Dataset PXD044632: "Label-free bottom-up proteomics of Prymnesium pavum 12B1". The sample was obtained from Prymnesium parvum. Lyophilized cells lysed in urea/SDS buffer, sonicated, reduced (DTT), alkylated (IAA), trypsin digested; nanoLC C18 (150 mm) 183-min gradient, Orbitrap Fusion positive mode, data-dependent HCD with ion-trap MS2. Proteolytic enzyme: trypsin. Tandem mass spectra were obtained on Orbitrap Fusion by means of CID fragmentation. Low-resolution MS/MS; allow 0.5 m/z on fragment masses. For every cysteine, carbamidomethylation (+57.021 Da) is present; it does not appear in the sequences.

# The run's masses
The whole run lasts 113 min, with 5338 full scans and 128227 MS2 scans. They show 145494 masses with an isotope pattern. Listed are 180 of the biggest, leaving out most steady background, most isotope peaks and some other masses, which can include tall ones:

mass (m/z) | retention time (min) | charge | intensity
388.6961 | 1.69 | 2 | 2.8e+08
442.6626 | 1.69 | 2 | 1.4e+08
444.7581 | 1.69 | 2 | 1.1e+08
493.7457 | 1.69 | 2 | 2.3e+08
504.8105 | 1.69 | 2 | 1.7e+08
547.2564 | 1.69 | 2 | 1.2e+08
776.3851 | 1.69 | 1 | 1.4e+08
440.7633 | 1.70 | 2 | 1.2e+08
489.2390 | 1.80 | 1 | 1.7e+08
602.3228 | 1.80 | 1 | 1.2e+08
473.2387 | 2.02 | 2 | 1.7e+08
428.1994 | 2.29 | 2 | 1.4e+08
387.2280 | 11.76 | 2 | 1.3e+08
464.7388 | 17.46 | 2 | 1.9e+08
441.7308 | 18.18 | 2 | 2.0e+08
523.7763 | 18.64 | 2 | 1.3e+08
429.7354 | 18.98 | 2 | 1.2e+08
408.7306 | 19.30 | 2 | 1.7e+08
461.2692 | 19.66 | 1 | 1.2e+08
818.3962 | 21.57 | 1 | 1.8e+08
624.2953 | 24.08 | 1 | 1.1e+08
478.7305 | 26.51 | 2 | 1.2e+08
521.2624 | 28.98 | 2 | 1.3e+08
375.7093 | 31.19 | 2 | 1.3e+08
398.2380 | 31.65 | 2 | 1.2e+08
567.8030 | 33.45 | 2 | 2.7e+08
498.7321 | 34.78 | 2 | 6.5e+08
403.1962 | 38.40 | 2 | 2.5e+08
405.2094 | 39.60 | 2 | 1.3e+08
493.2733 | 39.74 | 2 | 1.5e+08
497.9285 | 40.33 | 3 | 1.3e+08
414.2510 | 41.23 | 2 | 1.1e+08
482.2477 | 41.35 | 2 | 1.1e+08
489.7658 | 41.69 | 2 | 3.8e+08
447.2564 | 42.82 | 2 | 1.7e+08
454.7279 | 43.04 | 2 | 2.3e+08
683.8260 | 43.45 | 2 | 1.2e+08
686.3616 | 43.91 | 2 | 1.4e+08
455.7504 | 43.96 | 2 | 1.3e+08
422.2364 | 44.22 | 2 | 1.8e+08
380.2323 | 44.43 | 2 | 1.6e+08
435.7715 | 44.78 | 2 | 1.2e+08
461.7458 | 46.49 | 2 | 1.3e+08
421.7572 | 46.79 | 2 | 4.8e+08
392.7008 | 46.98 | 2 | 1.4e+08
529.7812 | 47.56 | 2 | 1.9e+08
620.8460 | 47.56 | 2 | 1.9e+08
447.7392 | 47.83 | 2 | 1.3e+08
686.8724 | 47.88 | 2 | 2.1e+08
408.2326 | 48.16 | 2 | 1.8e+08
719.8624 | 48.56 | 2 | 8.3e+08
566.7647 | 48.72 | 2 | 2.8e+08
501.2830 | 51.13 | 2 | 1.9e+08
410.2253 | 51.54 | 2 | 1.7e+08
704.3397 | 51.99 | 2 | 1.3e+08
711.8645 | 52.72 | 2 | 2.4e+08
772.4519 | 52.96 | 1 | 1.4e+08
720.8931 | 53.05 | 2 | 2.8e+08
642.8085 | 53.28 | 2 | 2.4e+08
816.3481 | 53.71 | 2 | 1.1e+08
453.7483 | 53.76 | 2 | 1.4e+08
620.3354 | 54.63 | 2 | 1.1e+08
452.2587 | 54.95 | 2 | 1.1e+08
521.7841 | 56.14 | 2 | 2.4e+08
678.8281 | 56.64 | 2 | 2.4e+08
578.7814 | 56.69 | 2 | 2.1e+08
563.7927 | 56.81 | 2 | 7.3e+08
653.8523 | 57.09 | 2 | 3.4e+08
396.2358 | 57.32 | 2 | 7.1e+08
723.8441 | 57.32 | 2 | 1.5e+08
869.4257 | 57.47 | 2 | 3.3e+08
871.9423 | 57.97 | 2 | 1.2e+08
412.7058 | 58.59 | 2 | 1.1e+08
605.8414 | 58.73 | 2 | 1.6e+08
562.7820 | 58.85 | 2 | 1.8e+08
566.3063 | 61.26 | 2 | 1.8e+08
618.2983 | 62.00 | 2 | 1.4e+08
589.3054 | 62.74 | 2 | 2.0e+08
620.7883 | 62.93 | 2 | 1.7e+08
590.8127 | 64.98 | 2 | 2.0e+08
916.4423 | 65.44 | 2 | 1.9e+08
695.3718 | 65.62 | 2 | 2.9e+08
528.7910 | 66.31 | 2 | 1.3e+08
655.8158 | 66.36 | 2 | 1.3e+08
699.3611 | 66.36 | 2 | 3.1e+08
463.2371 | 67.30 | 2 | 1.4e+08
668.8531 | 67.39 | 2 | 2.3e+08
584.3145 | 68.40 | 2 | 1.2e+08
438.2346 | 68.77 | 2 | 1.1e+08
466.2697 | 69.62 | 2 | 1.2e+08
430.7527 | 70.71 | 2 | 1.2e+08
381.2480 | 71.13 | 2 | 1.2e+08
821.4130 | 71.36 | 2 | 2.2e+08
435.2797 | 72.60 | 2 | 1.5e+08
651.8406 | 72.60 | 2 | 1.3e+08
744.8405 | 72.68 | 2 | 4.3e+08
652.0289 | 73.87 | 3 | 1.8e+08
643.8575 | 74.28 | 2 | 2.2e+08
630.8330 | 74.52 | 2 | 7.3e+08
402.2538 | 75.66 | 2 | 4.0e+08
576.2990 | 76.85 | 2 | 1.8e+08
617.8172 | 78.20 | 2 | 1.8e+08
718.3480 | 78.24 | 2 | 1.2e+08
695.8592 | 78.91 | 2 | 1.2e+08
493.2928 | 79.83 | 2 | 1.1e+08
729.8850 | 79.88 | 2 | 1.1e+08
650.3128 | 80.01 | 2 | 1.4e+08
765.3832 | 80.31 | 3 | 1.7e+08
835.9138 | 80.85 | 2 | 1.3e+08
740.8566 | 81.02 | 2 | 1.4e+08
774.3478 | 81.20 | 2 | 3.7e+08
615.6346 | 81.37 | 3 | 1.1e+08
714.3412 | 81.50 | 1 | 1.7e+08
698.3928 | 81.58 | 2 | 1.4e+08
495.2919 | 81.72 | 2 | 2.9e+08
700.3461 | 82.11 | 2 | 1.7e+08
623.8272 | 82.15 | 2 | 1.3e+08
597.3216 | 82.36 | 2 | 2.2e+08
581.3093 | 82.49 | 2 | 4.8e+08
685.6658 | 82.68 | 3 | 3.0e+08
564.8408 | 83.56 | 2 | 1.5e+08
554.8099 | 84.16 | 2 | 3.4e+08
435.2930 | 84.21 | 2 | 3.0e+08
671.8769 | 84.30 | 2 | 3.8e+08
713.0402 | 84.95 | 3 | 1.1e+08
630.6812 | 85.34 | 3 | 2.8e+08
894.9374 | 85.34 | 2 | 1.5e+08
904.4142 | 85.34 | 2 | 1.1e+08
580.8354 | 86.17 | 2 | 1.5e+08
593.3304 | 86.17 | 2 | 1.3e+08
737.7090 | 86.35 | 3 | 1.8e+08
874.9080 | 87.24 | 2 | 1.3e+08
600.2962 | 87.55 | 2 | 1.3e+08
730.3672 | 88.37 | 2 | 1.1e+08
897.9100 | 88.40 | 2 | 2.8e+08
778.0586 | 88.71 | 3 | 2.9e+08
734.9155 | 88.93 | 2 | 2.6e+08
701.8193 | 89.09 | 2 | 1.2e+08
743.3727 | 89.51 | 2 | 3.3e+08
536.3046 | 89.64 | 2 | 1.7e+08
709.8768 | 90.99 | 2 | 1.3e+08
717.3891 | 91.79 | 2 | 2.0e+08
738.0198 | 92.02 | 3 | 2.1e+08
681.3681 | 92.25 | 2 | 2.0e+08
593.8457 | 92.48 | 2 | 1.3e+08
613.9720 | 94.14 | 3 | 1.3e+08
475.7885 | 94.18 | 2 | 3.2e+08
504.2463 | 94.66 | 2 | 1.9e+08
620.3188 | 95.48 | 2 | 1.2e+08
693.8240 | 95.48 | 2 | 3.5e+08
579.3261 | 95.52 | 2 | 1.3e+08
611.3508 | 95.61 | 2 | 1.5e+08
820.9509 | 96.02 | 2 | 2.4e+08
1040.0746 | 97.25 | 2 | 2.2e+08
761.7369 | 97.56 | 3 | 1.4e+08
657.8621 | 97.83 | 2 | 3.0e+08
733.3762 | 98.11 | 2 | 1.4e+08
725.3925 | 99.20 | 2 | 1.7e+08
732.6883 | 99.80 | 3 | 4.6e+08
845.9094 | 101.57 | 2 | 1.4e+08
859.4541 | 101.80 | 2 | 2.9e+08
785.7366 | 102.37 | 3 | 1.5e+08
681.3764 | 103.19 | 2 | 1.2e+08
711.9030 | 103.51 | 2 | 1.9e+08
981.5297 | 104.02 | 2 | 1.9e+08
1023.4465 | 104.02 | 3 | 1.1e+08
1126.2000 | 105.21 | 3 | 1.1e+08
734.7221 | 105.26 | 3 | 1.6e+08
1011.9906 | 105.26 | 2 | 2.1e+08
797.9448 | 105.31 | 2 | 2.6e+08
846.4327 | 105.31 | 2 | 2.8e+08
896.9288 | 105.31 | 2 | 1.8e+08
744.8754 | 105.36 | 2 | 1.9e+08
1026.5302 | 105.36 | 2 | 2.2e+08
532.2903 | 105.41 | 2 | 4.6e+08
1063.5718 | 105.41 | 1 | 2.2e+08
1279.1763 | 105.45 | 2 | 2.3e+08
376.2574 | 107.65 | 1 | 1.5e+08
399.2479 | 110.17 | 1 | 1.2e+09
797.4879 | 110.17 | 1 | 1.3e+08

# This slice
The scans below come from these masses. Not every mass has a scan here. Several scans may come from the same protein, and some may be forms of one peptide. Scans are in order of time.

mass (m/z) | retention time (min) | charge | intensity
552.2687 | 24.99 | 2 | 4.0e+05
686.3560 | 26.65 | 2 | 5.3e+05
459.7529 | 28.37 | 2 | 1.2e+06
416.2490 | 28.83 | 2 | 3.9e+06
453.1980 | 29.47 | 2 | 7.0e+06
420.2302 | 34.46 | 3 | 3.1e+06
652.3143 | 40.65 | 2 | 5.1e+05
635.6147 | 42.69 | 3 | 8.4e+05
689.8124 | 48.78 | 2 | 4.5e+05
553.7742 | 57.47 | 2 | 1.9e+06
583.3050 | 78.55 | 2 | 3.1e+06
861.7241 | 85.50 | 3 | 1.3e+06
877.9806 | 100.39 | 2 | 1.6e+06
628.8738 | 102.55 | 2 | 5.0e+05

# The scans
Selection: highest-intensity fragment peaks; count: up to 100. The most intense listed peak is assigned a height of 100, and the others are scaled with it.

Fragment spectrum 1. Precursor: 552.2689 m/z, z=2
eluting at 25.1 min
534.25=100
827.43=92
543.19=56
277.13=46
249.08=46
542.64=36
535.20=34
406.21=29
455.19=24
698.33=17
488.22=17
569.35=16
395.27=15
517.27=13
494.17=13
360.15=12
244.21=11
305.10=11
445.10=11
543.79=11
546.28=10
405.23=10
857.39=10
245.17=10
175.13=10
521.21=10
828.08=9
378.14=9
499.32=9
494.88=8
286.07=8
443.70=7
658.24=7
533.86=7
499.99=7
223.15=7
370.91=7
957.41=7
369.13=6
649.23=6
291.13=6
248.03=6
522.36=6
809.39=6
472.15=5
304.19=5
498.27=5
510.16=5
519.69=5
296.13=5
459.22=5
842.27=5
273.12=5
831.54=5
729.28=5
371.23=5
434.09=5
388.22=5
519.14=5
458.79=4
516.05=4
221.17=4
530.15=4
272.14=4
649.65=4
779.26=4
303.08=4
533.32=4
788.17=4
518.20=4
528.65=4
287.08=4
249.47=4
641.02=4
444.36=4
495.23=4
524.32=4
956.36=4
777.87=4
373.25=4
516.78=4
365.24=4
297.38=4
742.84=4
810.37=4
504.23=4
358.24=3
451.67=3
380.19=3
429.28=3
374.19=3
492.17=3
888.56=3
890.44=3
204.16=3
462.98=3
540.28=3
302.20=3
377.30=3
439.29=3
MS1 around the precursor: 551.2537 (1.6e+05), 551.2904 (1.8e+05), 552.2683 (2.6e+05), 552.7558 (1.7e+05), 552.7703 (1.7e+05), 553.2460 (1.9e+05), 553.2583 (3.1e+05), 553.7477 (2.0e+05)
Plausible peptides:
1. YIEENPNPK (prob. 99%)
Explained peaks:
244.21 y(2)
249.08 a(2)
277.13 b(2)
358.24 y(3)
378.14 a(3)
388.22 b(3)-H2O
405.23 y(7)-H2O++
406.21 b(3)
455.19 y(4)
517.27 b(4)-H2O
518.20 b(4)-H2O isotope
543.19 precursor-H2O++
569.35 y(5)
649.23 b(5)
698.33 y(6)
729.28 b(6)-NH3
809.39 y(7)-H2O
827.43 y(7)
957.41 b(8)

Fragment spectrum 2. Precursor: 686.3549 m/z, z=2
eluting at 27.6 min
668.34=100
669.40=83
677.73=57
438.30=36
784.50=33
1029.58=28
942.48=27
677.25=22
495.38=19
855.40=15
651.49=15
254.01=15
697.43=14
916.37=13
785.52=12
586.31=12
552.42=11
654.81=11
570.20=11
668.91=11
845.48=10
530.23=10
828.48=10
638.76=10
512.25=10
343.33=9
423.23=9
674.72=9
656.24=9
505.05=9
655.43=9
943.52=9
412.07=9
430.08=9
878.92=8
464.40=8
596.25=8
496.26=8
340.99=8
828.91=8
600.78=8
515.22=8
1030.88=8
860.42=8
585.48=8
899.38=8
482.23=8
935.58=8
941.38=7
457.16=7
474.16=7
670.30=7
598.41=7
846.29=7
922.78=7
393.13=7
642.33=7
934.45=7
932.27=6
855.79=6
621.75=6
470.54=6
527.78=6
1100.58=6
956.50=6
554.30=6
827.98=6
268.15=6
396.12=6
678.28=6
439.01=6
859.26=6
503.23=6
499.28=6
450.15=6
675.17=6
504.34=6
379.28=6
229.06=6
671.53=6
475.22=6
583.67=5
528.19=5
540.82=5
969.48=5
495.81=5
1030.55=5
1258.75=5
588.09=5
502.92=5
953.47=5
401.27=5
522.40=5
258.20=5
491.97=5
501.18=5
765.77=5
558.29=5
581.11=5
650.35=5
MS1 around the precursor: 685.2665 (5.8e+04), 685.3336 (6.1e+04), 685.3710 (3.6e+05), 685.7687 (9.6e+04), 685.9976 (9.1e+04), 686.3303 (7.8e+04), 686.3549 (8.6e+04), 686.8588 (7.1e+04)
Plausible peptides:
1. LSAASSASTTGPPPK (prob. 99%)
Explained peaks:
343.33 b(4)
438.30 y(4)
495.38 y(5)
499.28 b(6)-H2O
586.31 y(13)++
596.25 y(6)
677.73 precursor-H2O++
697.43 y(7)
784.50 y(8)
785.52 y(8) isotope
855.40 y(9)
934.45 b(11)
942.48 y(10)
943.52 y(10) isotope
1029.58 y(11)
1030.55 y(11) isotope
1258.75 y(14)

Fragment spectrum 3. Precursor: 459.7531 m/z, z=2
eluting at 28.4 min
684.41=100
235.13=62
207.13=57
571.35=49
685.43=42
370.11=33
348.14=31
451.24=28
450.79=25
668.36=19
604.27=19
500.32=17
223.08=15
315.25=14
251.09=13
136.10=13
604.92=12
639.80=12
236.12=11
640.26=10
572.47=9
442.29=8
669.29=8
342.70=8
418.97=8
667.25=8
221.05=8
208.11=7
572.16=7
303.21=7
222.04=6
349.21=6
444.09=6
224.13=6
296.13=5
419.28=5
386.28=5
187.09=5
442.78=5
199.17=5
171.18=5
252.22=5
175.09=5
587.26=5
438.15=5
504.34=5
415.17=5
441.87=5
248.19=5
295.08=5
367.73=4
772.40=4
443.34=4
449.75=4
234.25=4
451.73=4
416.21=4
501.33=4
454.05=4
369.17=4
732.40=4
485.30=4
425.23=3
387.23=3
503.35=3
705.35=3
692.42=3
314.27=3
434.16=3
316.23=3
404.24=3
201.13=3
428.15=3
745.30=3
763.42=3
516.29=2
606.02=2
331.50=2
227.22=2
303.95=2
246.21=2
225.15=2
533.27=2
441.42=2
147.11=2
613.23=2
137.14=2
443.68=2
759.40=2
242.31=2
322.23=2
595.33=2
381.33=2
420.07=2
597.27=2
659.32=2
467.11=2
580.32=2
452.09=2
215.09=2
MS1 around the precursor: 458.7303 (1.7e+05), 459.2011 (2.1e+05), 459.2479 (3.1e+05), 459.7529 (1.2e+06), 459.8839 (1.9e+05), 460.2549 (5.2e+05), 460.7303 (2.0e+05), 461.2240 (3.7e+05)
Plausible peptides:
1. AYLANAPAK (prob. 99%)
Explained peaks:
136.10 Imm-Y
147.11 y(1)
201.13 y(2)-NH3
207.13 a(2)
235.13 b(2)
315.25 y(3)
342.70 y(7)++
348.14 b(3)
386.28 y(4)
419.28 b(4)
450.79 precursor-H2O++
500.32 y(5)
501.33 y(5) isotope
516.29 b(5)-NH3
533.27 b(5)
571.35 y(6)
572.16 y(6) isotope
587.26 b(6)-NH3
604.27 b(6)
684.41 y(7)
685.43 y(7) isotope
772.40 b(8)

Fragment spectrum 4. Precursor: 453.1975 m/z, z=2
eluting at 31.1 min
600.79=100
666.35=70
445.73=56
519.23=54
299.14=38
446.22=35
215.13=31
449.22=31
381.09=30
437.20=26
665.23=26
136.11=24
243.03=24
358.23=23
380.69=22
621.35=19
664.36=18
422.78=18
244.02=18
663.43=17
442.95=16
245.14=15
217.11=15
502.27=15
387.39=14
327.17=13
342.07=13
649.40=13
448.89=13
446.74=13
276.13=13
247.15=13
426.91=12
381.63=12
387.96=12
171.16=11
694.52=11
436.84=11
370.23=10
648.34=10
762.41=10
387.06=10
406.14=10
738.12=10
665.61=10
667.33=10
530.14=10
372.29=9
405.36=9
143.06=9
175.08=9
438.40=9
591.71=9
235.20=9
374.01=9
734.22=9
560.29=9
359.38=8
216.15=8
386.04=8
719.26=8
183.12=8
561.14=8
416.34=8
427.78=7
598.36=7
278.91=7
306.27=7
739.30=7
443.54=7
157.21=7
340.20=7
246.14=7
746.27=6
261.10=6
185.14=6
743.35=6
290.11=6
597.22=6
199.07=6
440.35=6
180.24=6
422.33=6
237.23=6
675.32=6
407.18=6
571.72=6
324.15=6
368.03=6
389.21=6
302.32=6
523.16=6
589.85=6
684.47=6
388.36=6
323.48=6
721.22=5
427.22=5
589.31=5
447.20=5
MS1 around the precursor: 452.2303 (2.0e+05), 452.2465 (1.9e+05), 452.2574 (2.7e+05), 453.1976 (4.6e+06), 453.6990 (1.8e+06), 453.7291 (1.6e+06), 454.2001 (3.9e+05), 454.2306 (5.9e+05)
Plausible peptides: no confident match

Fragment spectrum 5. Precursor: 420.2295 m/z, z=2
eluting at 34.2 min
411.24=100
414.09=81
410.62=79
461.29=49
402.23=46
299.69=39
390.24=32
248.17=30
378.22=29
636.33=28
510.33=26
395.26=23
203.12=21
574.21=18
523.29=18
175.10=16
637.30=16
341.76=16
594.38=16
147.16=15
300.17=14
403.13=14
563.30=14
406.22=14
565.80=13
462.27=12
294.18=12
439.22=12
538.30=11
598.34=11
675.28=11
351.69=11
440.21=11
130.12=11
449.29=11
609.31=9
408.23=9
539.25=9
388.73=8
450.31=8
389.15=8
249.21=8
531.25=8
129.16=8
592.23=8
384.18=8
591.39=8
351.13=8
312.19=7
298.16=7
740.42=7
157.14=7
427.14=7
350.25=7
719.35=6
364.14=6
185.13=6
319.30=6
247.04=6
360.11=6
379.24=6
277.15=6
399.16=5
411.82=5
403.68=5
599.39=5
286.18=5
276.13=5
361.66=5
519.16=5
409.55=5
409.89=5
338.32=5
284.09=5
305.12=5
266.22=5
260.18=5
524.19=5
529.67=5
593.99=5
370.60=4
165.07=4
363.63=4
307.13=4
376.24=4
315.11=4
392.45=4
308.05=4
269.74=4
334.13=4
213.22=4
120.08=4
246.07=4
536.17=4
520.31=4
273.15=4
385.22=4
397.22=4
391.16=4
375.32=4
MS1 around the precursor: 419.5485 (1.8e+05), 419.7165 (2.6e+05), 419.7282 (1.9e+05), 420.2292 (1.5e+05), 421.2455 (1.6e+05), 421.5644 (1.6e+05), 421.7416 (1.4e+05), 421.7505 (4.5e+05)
Plausible peptides: no peptide assigned

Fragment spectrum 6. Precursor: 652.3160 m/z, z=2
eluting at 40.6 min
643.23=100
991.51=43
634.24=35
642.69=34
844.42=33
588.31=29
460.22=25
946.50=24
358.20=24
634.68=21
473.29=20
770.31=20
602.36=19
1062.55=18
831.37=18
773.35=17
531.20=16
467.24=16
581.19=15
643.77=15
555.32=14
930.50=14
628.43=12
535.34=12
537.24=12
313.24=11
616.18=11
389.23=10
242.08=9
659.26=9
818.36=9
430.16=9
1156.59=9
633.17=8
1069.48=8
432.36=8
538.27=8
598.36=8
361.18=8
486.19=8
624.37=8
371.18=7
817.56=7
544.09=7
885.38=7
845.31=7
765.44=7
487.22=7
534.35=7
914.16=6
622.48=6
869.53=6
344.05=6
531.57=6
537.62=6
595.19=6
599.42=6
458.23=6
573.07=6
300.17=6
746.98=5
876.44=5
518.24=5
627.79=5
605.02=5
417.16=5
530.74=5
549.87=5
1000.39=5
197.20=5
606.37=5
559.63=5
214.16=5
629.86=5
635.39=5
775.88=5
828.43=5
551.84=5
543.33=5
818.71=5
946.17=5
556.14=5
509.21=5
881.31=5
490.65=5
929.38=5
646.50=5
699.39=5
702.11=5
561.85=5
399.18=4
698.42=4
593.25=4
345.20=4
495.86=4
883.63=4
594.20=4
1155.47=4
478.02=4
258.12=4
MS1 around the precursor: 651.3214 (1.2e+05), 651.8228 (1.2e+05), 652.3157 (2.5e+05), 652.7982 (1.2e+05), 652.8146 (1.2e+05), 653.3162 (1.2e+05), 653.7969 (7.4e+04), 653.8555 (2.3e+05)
Plausible peptides:
1. AAVAFANGEDPNK (prob. 99%)
Explained peaks:
214.16 a(3)
242.08 b(3)
313.24 b(4)
358.20 y(3)
432.36 a(5)
460.22 b(5)
473.29 y(4)
531.20 b(6)
602.36 y(5)
628.43 b(7)-NH3
643.23 precursor-H2O++
659.26 y(6)
773.35 y(7)
831.37 b(9)
844.42 y(8)
845.31 y(8) isotope
929.38 b(10)-NH3
946.50 b(10)
991.51 y(9)
1062.55 y(10)

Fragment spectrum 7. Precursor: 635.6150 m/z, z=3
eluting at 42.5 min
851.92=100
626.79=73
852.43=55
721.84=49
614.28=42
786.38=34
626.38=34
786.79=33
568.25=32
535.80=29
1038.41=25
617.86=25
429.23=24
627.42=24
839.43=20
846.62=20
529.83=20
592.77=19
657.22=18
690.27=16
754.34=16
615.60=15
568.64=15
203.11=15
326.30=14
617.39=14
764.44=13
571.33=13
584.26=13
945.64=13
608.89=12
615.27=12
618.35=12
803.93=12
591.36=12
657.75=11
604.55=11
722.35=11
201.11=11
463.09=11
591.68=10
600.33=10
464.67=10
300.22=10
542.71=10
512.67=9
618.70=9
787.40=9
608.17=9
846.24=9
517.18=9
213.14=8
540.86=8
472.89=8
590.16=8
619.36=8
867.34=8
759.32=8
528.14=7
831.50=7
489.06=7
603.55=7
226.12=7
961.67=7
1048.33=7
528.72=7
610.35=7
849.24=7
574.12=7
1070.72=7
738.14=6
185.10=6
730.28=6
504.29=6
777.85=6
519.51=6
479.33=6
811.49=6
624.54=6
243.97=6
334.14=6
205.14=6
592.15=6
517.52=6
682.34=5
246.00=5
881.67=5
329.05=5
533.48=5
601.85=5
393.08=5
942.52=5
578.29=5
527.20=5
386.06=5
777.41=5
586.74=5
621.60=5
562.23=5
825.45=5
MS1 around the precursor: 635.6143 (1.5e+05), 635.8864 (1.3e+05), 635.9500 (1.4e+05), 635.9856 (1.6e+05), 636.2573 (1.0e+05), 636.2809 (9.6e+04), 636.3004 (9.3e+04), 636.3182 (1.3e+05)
Plausible peptides:
1. AMMEEEQQASRPPMNR (prob. 99%)
Explained peaks:
185.10 b(2)-H2O
203.11 b(2)
334.14 b(3)
429.23 y(7)++
463.09 b(4)
464.67 y(8)++
517.18 y(4)
568.25 b(10)++
592.77 y(10)++
614.28 y(5)
615.27 y(5) isotope
657.22 y(11)++
721.84 y(12)++
786.38 y(13)++
839.43 y(7)-H2O
849.24 b(7)
851.92 y(14)++
1048.33 b(9)

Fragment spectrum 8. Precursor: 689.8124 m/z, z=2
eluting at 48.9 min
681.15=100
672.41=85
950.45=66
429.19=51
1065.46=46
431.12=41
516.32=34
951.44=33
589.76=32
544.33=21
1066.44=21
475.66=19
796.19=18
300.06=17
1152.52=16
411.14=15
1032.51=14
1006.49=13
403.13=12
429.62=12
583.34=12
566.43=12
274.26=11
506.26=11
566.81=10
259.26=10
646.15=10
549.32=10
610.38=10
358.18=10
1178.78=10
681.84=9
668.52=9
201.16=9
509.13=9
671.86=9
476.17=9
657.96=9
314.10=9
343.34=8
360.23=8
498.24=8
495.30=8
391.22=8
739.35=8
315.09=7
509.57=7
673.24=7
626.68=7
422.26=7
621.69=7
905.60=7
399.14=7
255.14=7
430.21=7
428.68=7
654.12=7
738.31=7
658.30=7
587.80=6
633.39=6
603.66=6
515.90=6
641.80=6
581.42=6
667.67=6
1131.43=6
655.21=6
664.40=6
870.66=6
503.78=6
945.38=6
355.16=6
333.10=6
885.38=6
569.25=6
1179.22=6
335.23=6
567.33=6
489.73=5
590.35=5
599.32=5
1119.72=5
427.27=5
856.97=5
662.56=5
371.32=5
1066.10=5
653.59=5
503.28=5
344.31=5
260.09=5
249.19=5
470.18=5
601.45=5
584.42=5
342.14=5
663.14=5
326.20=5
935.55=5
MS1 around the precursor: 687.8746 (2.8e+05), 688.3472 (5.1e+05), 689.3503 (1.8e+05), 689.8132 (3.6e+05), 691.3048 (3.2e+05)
Plausible peptides:
1. SILDPDQTSSCR (prob. 99%)
Explained peaks:
201.16 b(2)
314.10 b(3)
335.23 y(2)
411.14 b(4)-H2O
422.26 y(3)
429.19 b(4)
475.66 y(8)++
498.24 a(5)
509.13 y(4)
589.76 y(10)++
610.38 y(5)
681.15 precursor-H2O++
738.31 y(6)
950.45 y(8)
951.44 y(8) isotope
1065.46 y(9)
1178.78 y(10)

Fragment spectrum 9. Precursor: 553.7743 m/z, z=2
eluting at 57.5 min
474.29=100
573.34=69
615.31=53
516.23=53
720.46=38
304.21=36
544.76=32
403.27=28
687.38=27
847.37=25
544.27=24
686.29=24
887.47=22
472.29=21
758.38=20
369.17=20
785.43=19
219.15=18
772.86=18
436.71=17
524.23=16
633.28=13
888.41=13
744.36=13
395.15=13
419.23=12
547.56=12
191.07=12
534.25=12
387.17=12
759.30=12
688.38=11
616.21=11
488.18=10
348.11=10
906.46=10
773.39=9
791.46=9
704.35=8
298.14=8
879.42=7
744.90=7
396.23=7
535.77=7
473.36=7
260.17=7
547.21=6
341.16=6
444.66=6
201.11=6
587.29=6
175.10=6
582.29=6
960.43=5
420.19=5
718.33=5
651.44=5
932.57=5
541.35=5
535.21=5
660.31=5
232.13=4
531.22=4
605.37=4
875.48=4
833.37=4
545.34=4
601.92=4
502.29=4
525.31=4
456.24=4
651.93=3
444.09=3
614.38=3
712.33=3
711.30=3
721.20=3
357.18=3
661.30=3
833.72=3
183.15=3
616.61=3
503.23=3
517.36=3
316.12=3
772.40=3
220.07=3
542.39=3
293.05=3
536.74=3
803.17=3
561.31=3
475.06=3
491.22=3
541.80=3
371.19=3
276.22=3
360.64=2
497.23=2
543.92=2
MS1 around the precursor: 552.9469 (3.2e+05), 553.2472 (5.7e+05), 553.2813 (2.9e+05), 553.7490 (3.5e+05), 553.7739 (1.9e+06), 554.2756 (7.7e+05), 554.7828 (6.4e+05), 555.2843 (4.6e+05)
Plausible peptides:
1. EADAFVAVER (prob. 99%)
Explained peaks:
175.10 y(1)
183.15 b(2)-H2O
201.11 b(2)
298.14 b(3)-H2O
304.21 y(2)
316.12 b(3)
369.17 b(4)-H2O
387.17 b(4)
403.27 y(3)
456.24 y(4)-H2O
474.29 y(4)
516.23 b(5)-H2O
517.36 b(5)-H2O isotope
534.25 b(5)
535.21 b(5) isotope
544.76 precursor-H2O++
573.34 y(5)
605.37 a(6)
615.31 b(6)-H2O
616.21 b(6)-H2O isotope
633.28 b(6)
686.29 b(7)-H2O
704.35 b(7)
720.46 y(6)
785.43 b(8)-H2O
791.46 y(7)
906.46 y(8)
932.57 b(9)

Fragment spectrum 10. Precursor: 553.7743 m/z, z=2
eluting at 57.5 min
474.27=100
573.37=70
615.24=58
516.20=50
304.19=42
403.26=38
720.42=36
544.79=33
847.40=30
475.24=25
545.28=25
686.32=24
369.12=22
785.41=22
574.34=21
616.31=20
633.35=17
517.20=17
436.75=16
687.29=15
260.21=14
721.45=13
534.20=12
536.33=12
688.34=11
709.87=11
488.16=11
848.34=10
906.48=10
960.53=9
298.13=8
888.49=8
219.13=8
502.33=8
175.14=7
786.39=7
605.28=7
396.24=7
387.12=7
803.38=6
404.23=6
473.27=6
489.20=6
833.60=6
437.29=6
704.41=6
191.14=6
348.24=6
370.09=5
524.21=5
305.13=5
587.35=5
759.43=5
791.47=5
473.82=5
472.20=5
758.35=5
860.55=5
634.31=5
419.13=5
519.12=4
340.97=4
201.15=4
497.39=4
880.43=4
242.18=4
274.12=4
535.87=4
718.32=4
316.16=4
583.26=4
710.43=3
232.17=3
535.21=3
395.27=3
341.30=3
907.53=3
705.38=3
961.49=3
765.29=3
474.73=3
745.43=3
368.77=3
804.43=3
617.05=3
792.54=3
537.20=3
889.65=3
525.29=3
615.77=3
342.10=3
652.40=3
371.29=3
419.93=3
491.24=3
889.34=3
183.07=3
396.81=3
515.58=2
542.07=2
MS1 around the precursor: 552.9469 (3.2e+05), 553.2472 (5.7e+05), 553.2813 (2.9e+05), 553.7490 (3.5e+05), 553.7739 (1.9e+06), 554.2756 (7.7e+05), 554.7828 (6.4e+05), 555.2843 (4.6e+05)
The same precursor as scan 9 and at about the same time. Recurring here: that scan's y(1), y(2), y(3), y(4), y(5), y(6), y(7) and y(8).
Plausible peptides:
1. EADAFVAVER (prob. 99%)
Explained peaks:
175.14 y(1)
183.07 b(2)-H2O
201.15 b(2)
298.13 b(3)-H2O
304.19 y(2)
316.16 b(3)
369.12 b(4)-H2O
370.09 b(4)-H2O isotope
387.12 b(4)
403.26 y(3)
404.23 y(3) isotope
474.27 y(4)
516.20 b(5)-H2O
517.20 b(5)-H2O isotope
534.20 b(5)
535.21 b(5) isotope
544.79 precursor-H2O++
573.37 y(5)
574.34 y(5) isotope
615.24 b(6)-H2O
633.35 b(6)
634.31 b(6) isotope
686.32 b(7)-H2O
704.41 b(7)
705.38 b(7) isotope
720.42 y(6)
721.45 y(6) isotope
785.41 b(8)-H2O
786.39 b(8)-H2O isotope
791.47 y(7)
792.54 y(7) isotope
803.38 b(8)
804.43 b(8) isotope
888.49 y(8)-H2O
889.34 y(8)-H2O isotope
906.48 y(8)
907.53 y(8) isotope
960.53 y(9)-NH3
961.49 y(9)-NH3 isotope

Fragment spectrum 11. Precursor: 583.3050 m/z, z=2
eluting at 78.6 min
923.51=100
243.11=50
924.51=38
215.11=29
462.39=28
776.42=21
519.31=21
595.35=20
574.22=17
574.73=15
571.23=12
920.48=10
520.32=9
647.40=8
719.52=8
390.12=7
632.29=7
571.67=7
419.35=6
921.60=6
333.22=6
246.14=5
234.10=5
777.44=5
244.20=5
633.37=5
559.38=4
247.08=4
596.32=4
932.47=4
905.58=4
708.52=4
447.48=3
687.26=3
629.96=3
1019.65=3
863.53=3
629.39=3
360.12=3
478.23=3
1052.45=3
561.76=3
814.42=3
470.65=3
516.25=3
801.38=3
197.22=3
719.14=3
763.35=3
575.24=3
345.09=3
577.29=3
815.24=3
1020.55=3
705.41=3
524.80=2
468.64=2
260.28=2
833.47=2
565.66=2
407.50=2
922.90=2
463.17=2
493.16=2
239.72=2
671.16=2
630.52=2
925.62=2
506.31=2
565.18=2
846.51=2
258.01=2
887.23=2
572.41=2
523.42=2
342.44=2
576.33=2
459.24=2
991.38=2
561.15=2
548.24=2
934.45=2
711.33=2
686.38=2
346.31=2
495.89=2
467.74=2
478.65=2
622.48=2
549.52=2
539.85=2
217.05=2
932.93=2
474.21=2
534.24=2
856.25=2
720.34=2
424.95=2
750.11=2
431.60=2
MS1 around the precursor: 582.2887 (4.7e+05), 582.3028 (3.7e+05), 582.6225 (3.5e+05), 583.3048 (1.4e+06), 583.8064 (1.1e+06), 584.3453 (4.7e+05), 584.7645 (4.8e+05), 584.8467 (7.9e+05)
Plausible peptides:
1. LEFGSLGEVSK (prob. 99%)
Explained peaks:
215.11 a(2)
234.10 y(2)
243.11 b(2)
333.22 y(3)
390.12 b(3)
462.39 y(4) or y(9)++
506.31 a(5)
516.25 b(5)-H2O
519.31 y(5)
520.32 y(5) isotope
574.22 precursor-H2O++
629.39 b(6)-H2O
632.29 y(6)
647.40 b(6)
776.42 y(8)
777.44 y(8) isotope
833.47 b(8)
905.58 y(9)-H2O
923.51 y(9)
924.51 y(9) isotope
932.47 b(9)
1019.65 b(10)
1020.55 b(10) isotope
1052.45 y(10)

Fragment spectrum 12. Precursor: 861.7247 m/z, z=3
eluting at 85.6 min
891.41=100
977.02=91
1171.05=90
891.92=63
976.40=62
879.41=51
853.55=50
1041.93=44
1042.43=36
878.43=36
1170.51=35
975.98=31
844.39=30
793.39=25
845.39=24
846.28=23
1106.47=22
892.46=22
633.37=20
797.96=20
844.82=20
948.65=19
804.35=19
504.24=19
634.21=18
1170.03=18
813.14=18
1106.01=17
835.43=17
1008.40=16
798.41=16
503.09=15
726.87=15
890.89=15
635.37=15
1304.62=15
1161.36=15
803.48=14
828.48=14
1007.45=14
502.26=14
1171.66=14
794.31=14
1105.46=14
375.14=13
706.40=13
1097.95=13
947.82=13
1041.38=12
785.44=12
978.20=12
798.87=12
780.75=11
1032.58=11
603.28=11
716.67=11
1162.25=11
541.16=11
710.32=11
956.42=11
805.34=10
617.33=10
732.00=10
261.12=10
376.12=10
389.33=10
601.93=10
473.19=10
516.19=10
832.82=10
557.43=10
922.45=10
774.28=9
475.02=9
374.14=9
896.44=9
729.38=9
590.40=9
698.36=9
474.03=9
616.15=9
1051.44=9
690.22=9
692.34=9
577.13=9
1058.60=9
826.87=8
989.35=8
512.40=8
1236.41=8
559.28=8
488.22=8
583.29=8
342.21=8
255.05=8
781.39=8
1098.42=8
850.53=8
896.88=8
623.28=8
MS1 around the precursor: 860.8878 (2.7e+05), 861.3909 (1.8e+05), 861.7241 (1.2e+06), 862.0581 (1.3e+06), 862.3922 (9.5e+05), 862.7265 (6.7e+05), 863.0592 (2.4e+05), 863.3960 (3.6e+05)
Plausible peptides:
1. LMEQMGLGEGSGLTKEESEAMEAR (prob. 99%)
Explained peaks:
374.14 b(3)
375.14 y(3)
488.22 y(4)-H2O
502.26 b(4)
559.28 y(5)-H2O
577.13 y(5)
633.37 b(5)
690.22 b(6)
706.40 y(6)
785.44 b(7)-H2O
793.39 y(7)
794.31 y(7) isotope
797.96 y(15)++
803.48 b(7)
853.55 y(16)-H2O++
890.89 y(17)++
922.45 y(8)
976.40 y(19)++
989.35 b(9)
1041.93 y(20)++
1051.44 y(9)
1170.51 y(22)++

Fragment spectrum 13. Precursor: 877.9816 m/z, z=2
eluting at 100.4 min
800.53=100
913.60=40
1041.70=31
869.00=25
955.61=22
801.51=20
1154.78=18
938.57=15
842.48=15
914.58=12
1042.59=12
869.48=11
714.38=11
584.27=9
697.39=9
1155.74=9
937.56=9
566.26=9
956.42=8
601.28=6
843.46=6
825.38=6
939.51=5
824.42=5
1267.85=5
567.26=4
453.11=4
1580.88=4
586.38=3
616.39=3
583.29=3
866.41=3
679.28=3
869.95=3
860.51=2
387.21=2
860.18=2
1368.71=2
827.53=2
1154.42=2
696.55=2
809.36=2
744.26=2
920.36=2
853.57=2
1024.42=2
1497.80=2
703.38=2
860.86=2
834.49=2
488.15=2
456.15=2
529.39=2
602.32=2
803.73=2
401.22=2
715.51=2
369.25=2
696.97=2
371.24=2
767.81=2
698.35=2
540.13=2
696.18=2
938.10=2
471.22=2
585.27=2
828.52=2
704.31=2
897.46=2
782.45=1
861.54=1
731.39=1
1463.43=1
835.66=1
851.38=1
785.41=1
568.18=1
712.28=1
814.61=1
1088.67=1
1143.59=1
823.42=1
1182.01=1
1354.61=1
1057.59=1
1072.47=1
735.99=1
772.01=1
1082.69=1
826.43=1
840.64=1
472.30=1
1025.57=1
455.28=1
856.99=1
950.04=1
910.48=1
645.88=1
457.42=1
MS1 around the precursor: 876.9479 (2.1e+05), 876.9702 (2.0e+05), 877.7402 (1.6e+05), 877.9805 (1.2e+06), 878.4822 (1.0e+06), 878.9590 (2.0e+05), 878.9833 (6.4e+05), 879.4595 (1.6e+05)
Plausible peptides:
1. QEETLLQLPSSQLIR (prob. 99%)
Explained peaks:
387.21 b(3)
583.29 b(5)-H2O
584.27 b(5)-NH3
585.27 b(5)-NH3 isotope
601.28 b(5)
602.32 b(5) isotope
616.39 y(5)
696.55 b(6)-H2O
697.39 b(6)-NH3
698.35 b(6)-NH3 isotope
714.38 b(6)
715.51 b(6) isotope
800.53 y(7)
801.51 y(7) isotope
824.42 b(7)-H2O
825.38 b(7)-NH3
826.43 b(7)-NH3 isotope
842.48 b(7)
843.46 b(7) isotope
869.00 precursor-H2O++
913.60 y(8)
914.58 y(8) isotope
937.56 b(8)-H2O
938.57 b(8)-NH3
939.51 b(8)-NH3 isotope
955.61 b(8)
956.42 b(8) isotope
1041.70 y(9)
1042.59 y(9) isotope
1154.78 y(10)
1155.74 y(10) isotope
1267.85 y(11)
1497.80 y(13)
1580.88 b(14)

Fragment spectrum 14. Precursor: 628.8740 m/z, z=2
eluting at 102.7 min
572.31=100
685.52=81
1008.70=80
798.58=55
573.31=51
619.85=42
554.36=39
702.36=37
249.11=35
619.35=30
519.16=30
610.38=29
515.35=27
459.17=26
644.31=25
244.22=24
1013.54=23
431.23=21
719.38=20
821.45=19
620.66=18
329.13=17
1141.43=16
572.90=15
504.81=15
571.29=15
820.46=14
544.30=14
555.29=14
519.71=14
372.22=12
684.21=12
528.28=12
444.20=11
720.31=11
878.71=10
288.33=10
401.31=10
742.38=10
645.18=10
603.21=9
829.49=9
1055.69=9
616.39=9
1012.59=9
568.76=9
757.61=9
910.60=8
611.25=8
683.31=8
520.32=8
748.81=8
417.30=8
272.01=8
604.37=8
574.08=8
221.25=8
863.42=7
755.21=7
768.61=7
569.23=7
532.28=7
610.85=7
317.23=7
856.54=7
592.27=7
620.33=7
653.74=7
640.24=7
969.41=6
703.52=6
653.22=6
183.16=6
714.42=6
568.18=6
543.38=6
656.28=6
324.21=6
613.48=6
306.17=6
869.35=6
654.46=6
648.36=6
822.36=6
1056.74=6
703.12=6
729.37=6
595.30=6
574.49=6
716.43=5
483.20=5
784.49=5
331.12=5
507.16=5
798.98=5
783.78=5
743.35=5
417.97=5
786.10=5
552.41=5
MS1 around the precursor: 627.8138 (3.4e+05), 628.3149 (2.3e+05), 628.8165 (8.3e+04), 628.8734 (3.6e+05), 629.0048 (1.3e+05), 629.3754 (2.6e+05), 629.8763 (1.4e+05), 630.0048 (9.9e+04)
Plausible peptides:
1. [-17.0265]-QHPILGLNLLR (prob. 99%)
Explained peaks:
221.25 a(2)
249.11 b(2)
288.33 y(2)
329.13 b(3)-NH3
401.31 y(3)
431.23 a(4)
459.17 b(4)
504.81 y(9)++
515.35 y(4)
544.30 a(5)
554.36 b(5)-H2O
572.31 b(5)
619.85 precursor-H2O++
685.52 y(6)
714.42 a(7)
742.38 b(7)
743.35 b(7) isotope
798.58 y(7)
856.54 b(8)
1008.70 y(9)

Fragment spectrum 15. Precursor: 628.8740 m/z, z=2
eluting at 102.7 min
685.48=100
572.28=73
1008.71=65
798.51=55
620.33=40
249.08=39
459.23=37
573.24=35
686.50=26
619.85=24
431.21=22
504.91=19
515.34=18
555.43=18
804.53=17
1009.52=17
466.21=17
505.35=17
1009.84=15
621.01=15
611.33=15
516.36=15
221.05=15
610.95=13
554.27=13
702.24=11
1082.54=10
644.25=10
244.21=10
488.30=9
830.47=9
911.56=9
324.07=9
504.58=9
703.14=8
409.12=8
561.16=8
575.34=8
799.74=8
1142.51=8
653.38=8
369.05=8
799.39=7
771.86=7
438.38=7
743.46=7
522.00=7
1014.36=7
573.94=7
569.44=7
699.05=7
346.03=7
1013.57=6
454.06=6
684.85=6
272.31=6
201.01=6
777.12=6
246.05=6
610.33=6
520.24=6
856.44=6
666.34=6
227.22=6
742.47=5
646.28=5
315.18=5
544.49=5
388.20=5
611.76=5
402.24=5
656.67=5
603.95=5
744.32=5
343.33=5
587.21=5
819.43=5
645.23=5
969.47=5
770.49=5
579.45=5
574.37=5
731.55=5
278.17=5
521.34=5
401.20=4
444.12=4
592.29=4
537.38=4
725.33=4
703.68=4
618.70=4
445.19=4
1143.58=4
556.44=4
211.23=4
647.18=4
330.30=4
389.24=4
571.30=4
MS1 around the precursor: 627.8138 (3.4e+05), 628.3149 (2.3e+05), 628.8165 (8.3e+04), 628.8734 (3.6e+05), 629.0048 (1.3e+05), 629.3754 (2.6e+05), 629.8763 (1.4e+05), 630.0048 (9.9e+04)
Same precursor as scan 14 and at about the same time. Shared peaks include scan 14's b(7), b(8), y(3), y(4), y(6), y(7), y(9) and y(9)++.
Plausible peptides:
1. [-17.0265]-QHPILGLNLLR (prob. 99%)
Explained peaks:
221.05 a(2)
249.08 b(2)
401.20 y(3)
431.21 a(4)
459.23 b(4)
504.91 y(9)++
515.34 y(4)
554.27 b(5)-H2O
572.28 b(5)
573.24 b(5) isotope
611.33 b(6)-H2O
620.33 precursor-H2O++
685.48 y(6)
686.50 y(6) isotope
725.33 b(7)-NH3
742.47 b(7)
798.51 y(7)
799.39 y(7) isotope
856.44 b(8)
911.56 y(8)
969.47 b(9)
1008.71 y(9)
1009.52 y(9) isotope
1082.54 b(10)

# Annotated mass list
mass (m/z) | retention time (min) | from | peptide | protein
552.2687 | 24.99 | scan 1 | YIEENPNPK | Anaphase-promoting complex subunit 4 WD40 domain-containing protein (A0AB34IA41)
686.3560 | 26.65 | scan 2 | LSAASSASTTGPPPK | ER membrane protein complex subunit 1 (A0AB34JDH1)
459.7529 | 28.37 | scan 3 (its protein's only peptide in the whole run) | AYLANAPAK | EF-hand domain-containing protein (A0AB34K3J8) (rests on one peptide)
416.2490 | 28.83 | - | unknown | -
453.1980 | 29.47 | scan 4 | unknown | -
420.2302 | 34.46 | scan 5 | unknown | -
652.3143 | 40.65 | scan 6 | AAVAFANGEDPNK | Signal recognition particle SRP54 subunit M-domain domain-containing protein (A0AB34J5D7)
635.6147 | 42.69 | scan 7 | AMMEEEQQASRPPMNR | Signal recognition particle SRP54 subunit M-domain domain-containing protein (A0AB34J5D7)
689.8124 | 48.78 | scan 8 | SILDPDQTSSCR | Anaphase-promoting complex subunit 4 WD40 domain-containing protein (A0AB34IA41)
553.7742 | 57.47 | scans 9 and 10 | EADAFVAVER | ER membrane protein complex subunit 1 (A0AB34JDH1)
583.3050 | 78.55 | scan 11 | LEFGSLGEVSK | ER membrane protein complex subunit 1 (A0AB34JDH1)
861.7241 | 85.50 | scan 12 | LMEQMGLGEGSGLTKEESEAMEAR | Signal recognition particle SRP54 subunit M-domain domain-containing protein (A0AB34J5D7)
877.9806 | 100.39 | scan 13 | QEETLLQLPSSQLIR | PCI domain-containing protein (A0AB34JLI8)
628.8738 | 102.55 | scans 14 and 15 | [-17.0265]-QHPILGLNLLR | PCI domain-containing protein (A0AB34JLI8)

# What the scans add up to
- Scans 1 and 8: 2 peptides of Anaphase-promoting complex subunit 4 WD40 domain-containing protein (AB1Y20_016554, A0AB34IA41). These scans cover residues 682-690 and 1146-1157 of its 1204 residues.
- Scans 2, 9, 10 and 11: 3 peptides of ER membrane protein complex subunit 1 (AB1Y20_022918, A0AB34JDH1). These scans cover residues 245-255, 494-508 and 668-677 of its 997 residues.
- Scans 6, 7 and 12: 3 peptides of Signal recognition particle SRP54 subunit M-domain domain-containing protein (AB1Y20_005042, A0AB34J5D7). These scans cover residues 47-70, 184-196 and 199-214 of its 237 residues.
- Scans 13, 14 and 15: 2 peptides of PCI domain-containing protein (AB1Y20_017529, A0AB34JLI8). These scans cover residues 107-117 and 240-254 of its 267 residues.